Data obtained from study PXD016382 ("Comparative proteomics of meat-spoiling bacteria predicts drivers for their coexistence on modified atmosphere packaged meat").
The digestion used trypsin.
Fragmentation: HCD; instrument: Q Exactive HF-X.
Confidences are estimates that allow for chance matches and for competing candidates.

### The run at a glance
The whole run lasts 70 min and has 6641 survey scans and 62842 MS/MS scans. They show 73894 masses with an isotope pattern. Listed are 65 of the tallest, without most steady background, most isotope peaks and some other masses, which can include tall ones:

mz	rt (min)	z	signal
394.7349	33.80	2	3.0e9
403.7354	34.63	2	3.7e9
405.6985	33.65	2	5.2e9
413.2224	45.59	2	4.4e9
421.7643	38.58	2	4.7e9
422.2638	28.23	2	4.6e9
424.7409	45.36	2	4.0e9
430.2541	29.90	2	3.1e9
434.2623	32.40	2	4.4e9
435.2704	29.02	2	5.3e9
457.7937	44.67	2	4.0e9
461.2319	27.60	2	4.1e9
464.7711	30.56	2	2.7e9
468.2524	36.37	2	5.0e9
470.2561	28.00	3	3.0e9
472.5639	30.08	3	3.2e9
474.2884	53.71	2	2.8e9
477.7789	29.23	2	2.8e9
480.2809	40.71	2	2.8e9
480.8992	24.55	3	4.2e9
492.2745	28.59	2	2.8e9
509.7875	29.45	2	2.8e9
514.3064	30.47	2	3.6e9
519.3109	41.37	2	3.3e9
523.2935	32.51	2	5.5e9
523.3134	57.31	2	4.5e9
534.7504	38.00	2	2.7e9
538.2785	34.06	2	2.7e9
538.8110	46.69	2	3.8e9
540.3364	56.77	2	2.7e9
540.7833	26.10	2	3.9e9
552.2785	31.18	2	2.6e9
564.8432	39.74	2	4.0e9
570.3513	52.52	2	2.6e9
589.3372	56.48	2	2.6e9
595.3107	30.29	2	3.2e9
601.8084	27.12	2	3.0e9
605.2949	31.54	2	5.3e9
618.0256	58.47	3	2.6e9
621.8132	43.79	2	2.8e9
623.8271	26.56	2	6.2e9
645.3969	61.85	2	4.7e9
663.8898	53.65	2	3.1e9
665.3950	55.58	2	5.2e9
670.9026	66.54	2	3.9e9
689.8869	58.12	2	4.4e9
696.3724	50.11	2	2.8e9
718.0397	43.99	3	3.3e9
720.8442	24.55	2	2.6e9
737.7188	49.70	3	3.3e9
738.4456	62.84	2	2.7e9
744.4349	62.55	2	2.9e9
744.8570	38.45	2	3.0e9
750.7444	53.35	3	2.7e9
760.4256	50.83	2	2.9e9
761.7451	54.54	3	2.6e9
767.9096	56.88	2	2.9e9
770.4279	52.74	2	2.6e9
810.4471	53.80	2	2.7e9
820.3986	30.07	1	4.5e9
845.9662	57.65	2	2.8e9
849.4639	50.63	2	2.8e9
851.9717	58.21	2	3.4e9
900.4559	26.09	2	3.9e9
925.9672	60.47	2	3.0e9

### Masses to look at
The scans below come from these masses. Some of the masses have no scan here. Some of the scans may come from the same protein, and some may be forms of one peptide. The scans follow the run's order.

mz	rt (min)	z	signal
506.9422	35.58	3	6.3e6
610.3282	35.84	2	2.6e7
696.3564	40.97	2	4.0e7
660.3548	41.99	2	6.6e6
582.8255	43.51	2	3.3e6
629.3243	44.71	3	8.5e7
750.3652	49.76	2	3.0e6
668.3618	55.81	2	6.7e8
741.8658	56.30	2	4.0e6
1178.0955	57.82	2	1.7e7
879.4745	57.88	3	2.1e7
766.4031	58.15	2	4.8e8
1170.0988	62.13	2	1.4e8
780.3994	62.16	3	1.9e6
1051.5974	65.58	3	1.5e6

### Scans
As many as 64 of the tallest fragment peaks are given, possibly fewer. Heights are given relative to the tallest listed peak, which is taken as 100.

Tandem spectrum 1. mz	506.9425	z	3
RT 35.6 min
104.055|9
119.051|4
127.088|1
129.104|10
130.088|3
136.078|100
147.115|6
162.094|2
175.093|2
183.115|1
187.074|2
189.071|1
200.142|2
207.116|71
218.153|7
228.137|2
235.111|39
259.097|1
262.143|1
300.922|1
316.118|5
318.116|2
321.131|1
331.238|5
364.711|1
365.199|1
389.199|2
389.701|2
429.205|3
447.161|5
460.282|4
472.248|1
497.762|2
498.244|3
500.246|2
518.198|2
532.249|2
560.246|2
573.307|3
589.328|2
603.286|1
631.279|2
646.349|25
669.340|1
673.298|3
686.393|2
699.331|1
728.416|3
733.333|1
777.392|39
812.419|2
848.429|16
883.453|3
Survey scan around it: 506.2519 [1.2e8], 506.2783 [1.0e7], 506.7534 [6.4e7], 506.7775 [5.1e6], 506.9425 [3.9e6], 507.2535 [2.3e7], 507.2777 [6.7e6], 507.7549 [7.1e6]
Putative peptide: AYQESVLPNDVRK [60%]
From: Transketolase (tkt, A0AAW9JZU0), if the peptide is right
Fragment ions: y1-NH3 (130.088) | immonium Y (136.078) | y1 (147.115) | a2 (207.116) | b2 (235.111) | y6²⁺ (364.711) | y6 (728.416)

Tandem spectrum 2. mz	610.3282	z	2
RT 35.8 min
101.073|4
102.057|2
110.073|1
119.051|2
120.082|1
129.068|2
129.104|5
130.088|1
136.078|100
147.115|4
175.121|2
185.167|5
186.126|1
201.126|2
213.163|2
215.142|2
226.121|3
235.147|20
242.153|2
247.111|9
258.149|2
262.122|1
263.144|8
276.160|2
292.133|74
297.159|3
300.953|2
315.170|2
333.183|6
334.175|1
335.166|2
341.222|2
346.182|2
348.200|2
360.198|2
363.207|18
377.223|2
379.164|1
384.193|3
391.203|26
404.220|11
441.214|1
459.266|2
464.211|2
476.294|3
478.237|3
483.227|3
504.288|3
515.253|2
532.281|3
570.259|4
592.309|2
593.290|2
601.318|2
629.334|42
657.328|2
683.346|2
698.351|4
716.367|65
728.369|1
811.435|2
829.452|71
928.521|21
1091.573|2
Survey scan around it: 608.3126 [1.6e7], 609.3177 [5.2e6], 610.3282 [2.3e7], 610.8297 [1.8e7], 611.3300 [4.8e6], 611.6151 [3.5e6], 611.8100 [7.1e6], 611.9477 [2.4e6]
Putative peptide: GAYVISPQAGEK [99%]
From: Transketolase (tkt, A0AAW9JZU0)
Fragment ions: a2 (101.073) | immonium E (102.057) | b2 (129.068) | y1-H2O (129.104) | y1-NH3 (130.088) | immonium Y (136.078) | y1 (147.115) | internal VI-CO (185.167) | internal IS (201.126) | internal VI (213.163) | internal PQ (226.121) | internal YV-CO (235.147) | y2-H2O (258.149) | internal YV (263.144) | y2 (276.160) | b3 (292.133) | internal PQA (297.159) | y6²⁺ (315.170) | y3 (333.183) | a4 (363.207) | internal SPQA (384.193) | b4 (391.203) | y4 (404.220) | a5 (476.294) | internal PQAGE (483.227) | b5 (504.288) | y5-NH3 (515.253) | y5 (532.281) | parent-H2O²⁺ (601.318) | y6 (629.334) | y7-H2O (698.351) | y7 (716.367) | y8-H2O (811.435) | y8 (829.452) | y9 (928.521)

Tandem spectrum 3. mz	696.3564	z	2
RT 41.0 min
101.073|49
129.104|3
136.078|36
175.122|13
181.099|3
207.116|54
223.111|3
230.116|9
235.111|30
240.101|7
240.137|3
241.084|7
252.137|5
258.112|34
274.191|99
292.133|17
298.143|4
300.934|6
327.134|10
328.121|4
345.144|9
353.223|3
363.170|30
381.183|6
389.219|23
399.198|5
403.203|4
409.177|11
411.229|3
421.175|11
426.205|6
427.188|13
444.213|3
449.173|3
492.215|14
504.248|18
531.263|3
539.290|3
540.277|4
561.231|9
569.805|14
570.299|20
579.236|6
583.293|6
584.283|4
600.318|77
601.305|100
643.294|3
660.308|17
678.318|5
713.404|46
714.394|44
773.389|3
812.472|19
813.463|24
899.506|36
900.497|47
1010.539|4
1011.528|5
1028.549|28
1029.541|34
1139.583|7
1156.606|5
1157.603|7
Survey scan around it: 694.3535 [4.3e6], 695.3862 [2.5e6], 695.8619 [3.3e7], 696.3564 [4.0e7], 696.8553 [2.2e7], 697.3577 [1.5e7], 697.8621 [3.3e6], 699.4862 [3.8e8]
Putative peptide: AYQESVLPNDVR at M+1 [70%]; or AYQESVLPN[Deamidated]DVR [20%]
From: Transketolase (tkt, A0AAW9JZU0)
Fragment ions under the best match: immonium Q (101.073) | immonium Y (136.078) | y1 (175.122) | a2 (207.116) | internal QE-CO (230.116) | b2 (235.111) | internal QE-H2O (240.101) | internal QE (258.112) | y2 (274.191) | internal YQ (292.133) | internal PND (327.134) | internal QES (345.144) | b3 (363.170) | y3 (389.219) | internal YQE (421.175) | internal PNDV (426.205) | internal QESV (444.213) | b4 (492.215) | y10-H2O²⁺ (569.805) | y10-NH3²⁺ (570.299) | y5-NH3 (583.293) | y5 (600.318) | b6-H2O (660.308) | b6 (678.318) | y6 (713.404) | b7-H2O (773.389) | y7 (812.472) | y8 (899.506) | y9-H2O (1010.539) | y9-NH3 (1011.528) | y9 (1028.549) | y10-NH3 (1139.583) | y10 (1156.606) | y10+i (1157.603)

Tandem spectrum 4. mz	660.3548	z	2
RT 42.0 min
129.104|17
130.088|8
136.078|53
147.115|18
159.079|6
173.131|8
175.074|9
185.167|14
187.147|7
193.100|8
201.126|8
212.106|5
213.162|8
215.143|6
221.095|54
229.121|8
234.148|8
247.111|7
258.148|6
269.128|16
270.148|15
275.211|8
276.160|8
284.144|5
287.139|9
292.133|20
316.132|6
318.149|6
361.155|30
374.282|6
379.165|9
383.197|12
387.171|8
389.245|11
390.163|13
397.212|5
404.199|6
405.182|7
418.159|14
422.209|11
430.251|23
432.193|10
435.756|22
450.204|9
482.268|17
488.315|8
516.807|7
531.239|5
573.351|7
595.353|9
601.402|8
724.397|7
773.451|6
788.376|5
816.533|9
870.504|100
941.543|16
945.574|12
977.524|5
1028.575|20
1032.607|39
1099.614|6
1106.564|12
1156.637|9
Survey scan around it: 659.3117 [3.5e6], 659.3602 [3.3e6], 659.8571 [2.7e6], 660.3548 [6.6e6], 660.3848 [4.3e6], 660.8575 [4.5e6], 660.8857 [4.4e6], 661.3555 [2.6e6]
Putative peptide: YGASAPGDIVIEK [99%]
From: Transketolase (tkt, A0AAW9JZU0)
Fragment ions: y1-H2O (129.104) | y1-NH3 (130.088) | immonium Y (136.078) | y1 (147.115) | internal AS (159.079) | internal IV-CO (185.167) | a2 (193.100) | internal DI-CO (201.126) | internal IV (213.162) | b2 (221.095) | internal DI (229.121) | y2-H2O (258.148) | y2 (276.160) | internal GASA (287.139) | b3 (292.133) | b4-H2O (361.155) | b4 (379.165) | internal PGDI (383.197) | y3 (389.245) | a5 (422.209) | b5-H2O (432.193) | y8²⁺ (435.756) | b5 (450.204) | internal PGDIV (482.268) | y4 (488.315) | internal PGDIVI (595.353) | y5 (601.402) | y7 (773.451) | y8 (870.504) | y9 (941.543) | y10 (1028.575) | y11 (1099.614) | y12 (1156.637)

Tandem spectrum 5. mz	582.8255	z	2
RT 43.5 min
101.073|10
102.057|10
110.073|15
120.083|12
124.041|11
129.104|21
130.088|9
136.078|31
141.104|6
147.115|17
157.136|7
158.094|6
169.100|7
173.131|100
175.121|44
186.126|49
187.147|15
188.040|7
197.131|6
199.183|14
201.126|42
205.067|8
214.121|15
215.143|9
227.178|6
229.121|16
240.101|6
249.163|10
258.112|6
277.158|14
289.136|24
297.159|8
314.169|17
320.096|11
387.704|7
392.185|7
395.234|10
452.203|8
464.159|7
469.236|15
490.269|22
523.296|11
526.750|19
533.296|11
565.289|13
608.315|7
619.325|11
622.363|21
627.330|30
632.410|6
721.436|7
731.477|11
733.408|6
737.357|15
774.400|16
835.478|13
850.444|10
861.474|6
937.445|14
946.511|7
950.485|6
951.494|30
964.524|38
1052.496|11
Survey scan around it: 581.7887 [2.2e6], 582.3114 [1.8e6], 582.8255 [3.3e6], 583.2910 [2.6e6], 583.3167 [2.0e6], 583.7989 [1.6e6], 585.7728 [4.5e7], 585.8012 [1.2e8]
Putative peptide: TVENVVQTFK [99%]
From: Transketolase (tkt, A0AAW9JZU0)
Fragment ions: immonium Q (101.073) | immonium E (102.057) | immonium F (120.083) | y1-H2O (129.104) | y1-NH3 (130.088) | y1 (147.115) | a2 (173.131) | b2 (201.126) | y2-NH3 (277.158) | y3 (395.234) | y4 (523.296) | y5 (622.363) | y6 (721.436) | y7 (835.478) | y8-H2O (946.511) | y8 (964.524)

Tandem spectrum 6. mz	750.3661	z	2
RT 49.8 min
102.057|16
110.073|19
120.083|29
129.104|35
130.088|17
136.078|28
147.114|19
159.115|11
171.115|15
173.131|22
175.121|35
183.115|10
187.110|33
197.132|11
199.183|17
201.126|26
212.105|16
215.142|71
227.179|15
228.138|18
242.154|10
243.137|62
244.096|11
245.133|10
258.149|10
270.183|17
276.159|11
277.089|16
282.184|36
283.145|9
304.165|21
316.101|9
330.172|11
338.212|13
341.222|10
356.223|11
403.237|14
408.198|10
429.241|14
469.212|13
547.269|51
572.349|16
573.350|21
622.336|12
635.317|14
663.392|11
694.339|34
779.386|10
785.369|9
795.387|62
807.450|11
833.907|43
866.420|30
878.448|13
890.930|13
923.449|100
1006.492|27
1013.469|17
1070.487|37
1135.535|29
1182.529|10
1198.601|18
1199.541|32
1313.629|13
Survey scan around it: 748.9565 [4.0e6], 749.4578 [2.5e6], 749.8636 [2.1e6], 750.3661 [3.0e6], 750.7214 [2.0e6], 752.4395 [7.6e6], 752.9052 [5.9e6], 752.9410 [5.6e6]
Putative peptide: VSIEM[Oxidation]GATFGWER at M+1 [99%]
From: Transketolase (tkt, A0AAW9JZU0)
Fragment ions: immonium E (102.057) | immonium F (120.083) | a2 (159.115) | y1 (175.121) | b2 (187.110) | b3-H2O (282.184) | y2 (304.165) | internal SIE (330.172) | b4 (429.241) | y4 (547.269) | y5 (694.339) | y6 (795.387) | y7 (866.420) | y8 (923.449) | y9-CH4SO (1006.492) | y9 (1070.487) | y10-CH4SO (1135.535)

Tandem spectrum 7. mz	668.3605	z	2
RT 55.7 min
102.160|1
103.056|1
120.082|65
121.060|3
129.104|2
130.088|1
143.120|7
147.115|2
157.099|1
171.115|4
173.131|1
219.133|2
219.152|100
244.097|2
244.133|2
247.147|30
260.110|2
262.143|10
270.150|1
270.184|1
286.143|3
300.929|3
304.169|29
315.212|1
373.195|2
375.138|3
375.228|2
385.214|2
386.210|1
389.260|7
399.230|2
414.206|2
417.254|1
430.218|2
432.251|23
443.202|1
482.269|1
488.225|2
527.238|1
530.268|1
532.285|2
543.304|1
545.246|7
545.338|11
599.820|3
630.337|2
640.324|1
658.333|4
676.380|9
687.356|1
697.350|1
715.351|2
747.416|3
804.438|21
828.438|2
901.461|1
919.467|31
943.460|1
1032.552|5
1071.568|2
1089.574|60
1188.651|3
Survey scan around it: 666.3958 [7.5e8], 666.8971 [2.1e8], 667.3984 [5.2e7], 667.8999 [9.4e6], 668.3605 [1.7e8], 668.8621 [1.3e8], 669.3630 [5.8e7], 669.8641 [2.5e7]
Putative peptide: FVGLDGAMIGIDK [99%]
From: Transketolase (tkt, A0AAW9JZU0)
Fragment ions: immonium F (120.082) | y1-H2O (129.104) | y1-NH3 (130.088) | internal GL-CO (143.120) | y1 (147.115) | internal VG (157.099) | internal GL (171.115) | a2 (219.152) | internal DGA (244.097) | y2-H2O (244.133) | b2 (247.147) | internal GAM (260.110) | y2 (262.143) | internal VGL (270.184) | internal GLD (286.143) | b3 (304.169) | internal GAMI (373.195) | internal DGAM (375.138) | y3 (375.228) | internal VGLD (385.214) | a4 (389.260) | internal IGID (399.230) | b4 (417.254) | y4 (432.251) | b5 (532.285) | y5 (545.338) | y6 (676.380) | y7 (747.416) | y8 (804.438) | y9-H2O (901.461) | y9 (919.467) | y10 (1032.552) | y11-H2O (1071.568) | y11 (1089.574) | y12 (1188.651)

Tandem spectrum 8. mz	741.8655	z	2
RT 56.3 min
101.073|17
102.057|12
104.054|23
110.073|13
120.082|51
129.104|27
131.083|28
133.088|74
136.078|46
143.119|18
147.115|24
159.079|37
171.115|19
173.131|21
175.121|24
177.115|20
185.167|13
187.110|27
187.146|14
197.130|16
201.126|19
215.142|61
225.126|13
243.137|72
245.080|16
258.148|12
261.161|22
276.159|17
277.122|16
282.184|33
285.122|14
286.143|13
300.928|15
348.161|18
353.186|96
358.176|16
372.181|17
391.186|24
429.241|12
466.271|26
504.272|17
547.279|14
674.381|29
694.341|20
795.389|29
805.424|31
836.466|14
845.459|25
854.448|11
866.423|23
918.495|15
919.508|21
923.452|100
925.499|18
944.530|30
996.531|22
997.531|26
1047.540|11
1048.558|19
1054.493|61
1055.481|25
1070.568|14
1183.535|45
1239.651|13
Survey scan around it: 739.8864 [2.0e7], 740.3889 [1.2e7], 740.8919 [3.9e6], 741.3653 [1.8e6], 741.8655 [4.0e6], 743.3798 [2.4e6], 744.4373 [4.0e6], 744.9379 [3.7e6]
Putative peptide: VSIEMGATFGWER [99%]
From: Transketolase (tkt, A0AAW9JZU0)
Fragment ions: immonium E (102.057) | immonium M (104.054) | immonium F (120.082) | y1 (175.121) | b2 (187.110) | b3-H2O (282.184) | b4 (429.241) | y5 (694.341) | y6 (795.389) | y7 (866.423) | y8 (923.452) | y9 (1054.493) | y10 (1183.535)

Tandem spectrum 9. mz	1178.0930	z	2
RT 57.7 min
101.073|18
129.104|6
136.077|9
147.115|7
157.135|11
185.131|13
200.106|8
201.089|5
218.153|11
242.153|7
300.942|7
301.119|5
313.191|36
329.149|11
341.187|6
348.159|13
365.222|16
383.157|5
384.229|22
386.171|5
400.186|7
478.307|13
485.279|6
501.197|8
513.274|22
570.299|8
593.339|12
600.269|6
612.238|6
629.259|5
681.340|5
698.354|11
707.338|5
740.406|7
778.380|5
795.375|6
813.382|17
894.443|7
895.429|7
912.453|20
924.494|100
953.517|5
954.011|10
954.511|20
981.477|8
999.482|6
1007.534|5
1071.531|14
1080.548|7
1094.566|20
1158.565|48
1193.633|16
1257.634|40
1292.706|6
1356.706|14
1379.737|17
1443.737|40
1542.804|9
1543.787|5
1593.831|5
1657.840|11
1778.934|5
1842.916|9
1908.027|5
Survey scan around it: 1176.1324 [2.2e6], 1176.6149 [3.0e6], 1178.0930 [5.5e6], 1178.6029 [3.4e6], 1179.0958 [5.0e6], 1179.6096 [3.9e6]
Putative peptide: ALQAEGQDVSVVSM[Oxidation]PSFDLFAK [99%]
From: Transketolase (tkt, A0AAW9JZU0)
Fragment ions: immonium Q (101.073) | y1-H2O (129.104) | y1 (147.115) | a2 (157.135) | b2 (185.131) | internal QA (200.106) | internal AE (201.089) | y2 (218.153) | internal LQ (242.153) | internal GQD (301.119) | b3 (313.191) | internal QAE (329.149) | y3 (365.222) | b4 (384.229) | internal QAEG (386.171) | internal GQDV (400.186) | y4 (478.307) | a5 (485.279) | b5 (513.274) | b6 (570.299) | y5 (593.339) | b7 (698.354) | y6 (740.406) | b8-H2O (795.375) | b8 (813.382) | b9-H2O (894.443) | b9-NH3 (895.429) | b9 (912.453) | y8 (924.494) | b10-H2O (981.477) | b10 (999.482) | y9-CH4SO (1007.534) | y9 (1071.531) | b11-H2O (1080.548) | y10-CH4SO (1094.566) | y10 (1158.565) | y11-CH4SO (1193.633) | y11 (1257.634) | y12-CH4SO (1292.706) | y12 (1356.706) | y13-CH4SO (1379.737) | y13 (1443.737) | y14 (1542.804) | y15-CH4SO (1593.831) | y15 (1657.840) | y17 (1842.916)

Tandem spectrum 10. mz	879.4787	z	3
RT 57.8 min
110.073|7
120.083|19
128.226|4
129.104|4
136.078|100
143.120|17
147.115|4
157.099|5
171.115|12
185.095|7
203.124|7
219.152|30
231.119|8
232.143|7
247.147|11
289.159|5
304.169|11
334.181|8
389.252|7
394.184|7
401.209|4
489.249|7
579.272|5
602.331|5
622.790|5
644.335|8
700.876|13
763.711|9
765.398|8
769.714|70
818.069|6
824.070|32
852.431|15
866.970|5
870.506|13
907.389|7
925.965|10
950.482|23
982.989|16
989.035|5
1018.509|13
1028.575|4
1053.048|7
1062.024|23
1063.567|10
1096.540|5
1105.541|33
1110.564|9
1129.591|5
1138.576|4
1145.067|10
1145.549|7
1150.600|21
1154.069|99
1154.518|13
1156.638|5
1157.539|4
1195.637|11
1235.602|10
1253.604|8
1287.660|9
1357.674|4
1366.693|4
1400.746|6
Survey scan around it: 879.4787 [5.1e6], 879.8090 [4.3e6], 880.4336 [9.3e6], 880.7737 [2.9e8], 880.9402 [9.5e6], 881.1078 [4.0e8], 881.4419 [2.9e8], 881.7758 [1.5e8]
Against scan 7, the neutral mass is about 1300.71 Da heavier. The peaks in common include scan 7's b2, b3 and y1.
Putative peptide: FVGLDGAMIGIDKYGASAPGDIVIEK [90%]
From: Transketolase (tkt, A0AAW9JZU0)
Fragment ions: immonium F (120.083) | y1-H2O (129.104) | immonium Y (136.078) | y1 (147.115) | a2 (219.152) | b2 (247.147) | b3 (304.169) | y17²⁺ (866.970) | y8 (870.506) | y19²⁺ (989.035) | b21²⁺ (1018.509) | y10 (1028.575) | y12 (1156.638) | y24²⁺ (1195.637)

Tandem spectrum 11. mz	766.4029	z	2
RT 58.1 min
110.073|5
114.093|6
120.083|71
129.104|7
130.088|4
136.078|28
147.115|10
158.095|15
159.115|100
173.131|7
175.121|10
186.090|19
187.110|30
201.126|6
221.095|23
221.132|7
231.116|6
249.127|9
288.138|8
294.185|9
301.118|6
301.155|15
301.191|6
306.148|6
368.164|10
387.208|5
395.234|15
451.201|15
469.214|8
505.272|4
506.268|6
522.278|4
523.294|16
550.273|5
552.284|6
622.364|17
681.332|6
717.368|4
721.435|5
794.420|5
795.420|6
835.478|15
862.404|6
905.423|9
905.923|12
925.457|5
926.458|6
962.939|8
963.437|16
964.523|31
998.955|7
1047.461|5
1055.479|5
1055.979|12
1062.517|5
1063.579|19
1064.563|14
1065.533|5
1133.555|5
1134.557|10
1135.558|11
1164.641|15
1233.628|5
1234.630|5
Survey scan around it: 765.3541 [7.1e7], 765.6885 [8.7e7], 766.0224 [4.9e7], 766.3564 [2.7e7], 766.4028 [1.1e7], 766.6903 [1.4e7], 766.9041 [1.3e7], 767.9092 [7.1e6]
Relative to scan 5, the neutral mass is about 367.15 Da heavier. Recurring here: that scan's y1, y3, y4, y5, y6, y7 and y8.
Putative peptide: YGFTVENVVQTFK [99%]
From: Transketolase (tkt, A0AAW9JZU0)
Fragment ions: immonium F (120.083) | y1-H2O (129.104) | y1-NH3 (130.088) | immonium Y (136.078) | y1 (147.115) | internal TV-CO (173.131) | internal TV (201.126) | b2 (221.095) | internal FT-CO (221.132) | internal FT-H2O (231.116) | internal FT (249.127) | internal GFT-H2O (288.138) | y2 (294.185) | internal GFT (306.148) | b3 (368.164) | y3 (395.234) | b4-H2O (451.201) | b4 (469.214) | y4-NH3 (506.268) | y4 (523.294) | b5-H2O (550.273) | y5 (622.364) | y6 (721.435) | y7 (835.478) | y8 (964.523) | y10 (1164.641)
Likely also present: SVNADSC[Carbamidomethyl]EAQVAHMIETFER/3 at m/z 765.36, with y1 (175.121) | b2 (187.110) | b3 (301.155) | y4 (552.284) | y5 (681.332) | y6 (794.420) | y7 (925.457) | y8 (1062.517) | y9 (1133.555)

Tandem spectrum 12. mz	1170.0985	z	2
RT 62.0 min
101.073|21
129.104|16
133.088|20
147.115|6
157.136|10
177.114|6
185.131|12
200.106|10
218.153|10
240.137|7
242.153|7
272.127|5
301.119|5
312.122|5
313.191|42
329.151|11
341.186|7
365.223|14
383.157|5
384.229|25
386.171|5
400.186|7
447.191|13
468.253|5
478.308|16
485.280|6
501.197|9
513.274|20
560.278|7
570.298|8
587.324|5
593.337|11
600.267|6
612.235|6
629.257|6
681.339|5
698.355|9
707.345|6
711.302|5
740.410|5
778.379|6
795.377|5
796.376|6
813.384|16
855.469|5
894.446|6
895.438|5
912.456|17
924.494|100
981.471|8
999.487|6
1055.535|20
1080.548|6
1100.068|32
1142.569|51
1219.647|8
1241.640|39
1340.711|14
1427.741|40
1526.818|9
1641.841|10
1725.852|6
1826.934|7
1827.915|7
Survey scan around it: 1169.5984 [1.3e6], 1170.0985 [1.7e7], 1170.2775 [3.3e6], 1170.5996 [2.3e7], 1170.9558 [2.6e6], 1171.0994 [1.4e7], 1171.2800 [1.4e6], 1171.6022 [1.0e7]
Relative to scan 9, the neutral mass is about 15.99 Da lighter. Shared peaks include scan 9's b10, y1, y2, y3, y4, y5, y6 and y8. Moved by the same mass: scan 9's y9 to 1055.535, y10 to 1142.569, y11 to 1241.640, y12 to 1340.711, y13 to 1427.741.
Putative peptide: ALQAEGQDVSVVSMPSFDLFAK [99%]
From: Transketolase (tkt, A0AAW9JZU0)
Fragment ions: immonium Q (101.073) | y1-H2O (129.104) | y1 (147.115) | a2 (157.136) | b2 (185.131) | internal QA (200.106) | y2 (218.153) | internal LQ (242.153) | internal GQD (301.119) | b3 (313.191) | internal QAE (329.151) | y3 (365.223) | b4 (384.229) | internal QAEG (386.171) | internal GQDV (400.186) | internal PSFD (447.191) | y4 (478.308) | a5 (485.280) | b5 (513.274) | internal PSFDL (560.278) | b6 (570.298) | y5 (593.337) | b7 (698.355) | internal PSFDLF (707.345) | y6 (740.410) | b8-H2O (795.377) | b8 (813.384) | b9-H2O (894.446) | b9 (912.456) | y8 (924.494) | b10-H2O (981.471) | b10 (999.487) | y9 (1055.535) | b11-H2O (1080.548) | y10 (1142.569) | y11 (1241.640) | y12 (1340.711) | y13 (1427.741) | y14 (1526.818) | y15 (1641.841) | y17 (1826.934)

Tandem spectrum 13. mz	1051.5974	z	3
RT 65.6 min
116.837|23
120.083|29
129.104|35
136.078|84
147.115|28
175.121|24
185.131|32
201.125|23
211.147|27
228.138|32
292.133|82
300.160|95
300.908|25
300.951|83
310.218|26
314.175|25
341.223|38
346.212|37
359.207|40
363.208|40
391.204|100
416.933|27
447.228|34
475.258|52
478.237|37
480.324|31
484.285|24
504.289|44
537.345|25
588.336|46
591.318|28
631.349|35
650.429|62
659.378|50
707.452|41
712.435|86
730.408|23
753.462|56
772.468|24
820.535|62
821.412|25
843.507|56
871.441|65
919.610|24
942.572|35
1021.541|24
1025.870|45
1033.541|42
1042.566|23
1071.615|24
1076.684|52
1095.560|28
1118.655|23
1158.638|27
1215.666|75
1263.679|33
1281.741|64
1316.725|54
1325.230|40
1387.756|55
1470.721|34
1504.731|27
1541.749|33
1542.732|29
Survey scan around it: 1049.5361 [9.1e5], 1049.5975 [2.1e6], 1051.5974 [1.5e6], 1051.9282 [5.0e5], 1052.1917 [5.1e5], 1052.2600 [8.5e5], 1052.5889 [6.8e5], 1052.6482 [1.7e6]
Compared with scan 2, the neutral mass is about 1933.13 Da heavier. Recurring here: that scan's b3, b4, b5 and y1. Moved by the same mass, divided by the ion's charge: that scan's y6²⁺ to 1281.741 (y26²⁺ here).
Putative peptide: GAYVISPQAGEKPAGILIATGSEVALAIEAQK [99%]
From: Transketolase (tkt, A0AAW9JZU0)
Fragment ions: y1-H2O (129.104) | immonium Y (136.078) | y1 (147.115) | b3 (292.133) | internal EVA (300.160) | internal AIE (314.175) | y3 (346.212) | a4 (363.208) | b4 (391.204) | y4 (475.258) | b5 (504.289) | y5 (588.336) | b6 (591.318) | y6 (659.378) | y7 (772.468) | y8 (843.507) | y9 (942.572) | y10 (1071.615) | y11 (1158.638) | y12 (1215.666) | y26²⁺ (1281.741) | y13 (1316.725) | y27²⁺ (1325.230) | y14 (1387.756)

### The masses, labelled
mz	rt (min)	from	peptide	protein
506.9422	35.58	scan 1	AYQESVLPNDVRK (uncertain)	tkt, if the peptide is right
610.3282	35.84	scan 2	GAYVISPQAGEK	tkt
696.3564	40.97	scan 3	AYQESVLPNDVR at M+1 (uncertain)	tkt
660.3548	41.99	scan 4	YGASAPGDIVIEK	tkt
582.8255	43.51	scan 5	TVENVVQTFK	tkt
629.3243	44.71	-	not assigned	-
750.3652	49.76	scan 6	VSIEM[Oxidation]GATFGWER at M+1	tkt
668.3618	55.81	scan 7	FVGLDGAMIGIDK	tkt
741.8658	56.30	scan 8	VSIEMGATFGWER	tkt
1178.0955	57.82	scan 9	ALQAEGQDVSVVSM[Oxidation]PSFDLFAK	tkt
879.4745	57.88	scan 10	FVGLDGAMIGIDKYGASAPGDIVIEK	tkt
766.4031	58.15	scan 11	YGFTVENVVQTFK	tkt
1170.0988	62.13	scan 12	ALQAEGQDVSVVSMPSFDLFAK	tkt
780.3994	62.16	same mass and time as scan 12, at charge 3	ALQAEGQDVSVVSMPSFDLFAK	tkt
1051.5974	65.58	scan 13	GAYVISPQAGEKPAGILIATGSEVALAIEAQK	tkt

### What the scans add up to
- Scans 2, 3, 4, 5, 6, 7, 8, 9, 10, 11, 12 and 13: 10 peptides of Transketolase (tkt, A0AAW9JZU0). These scans cover residues 539-592, 596-607 and 610-661 of its 663 residues. Scan 1 may belong here too.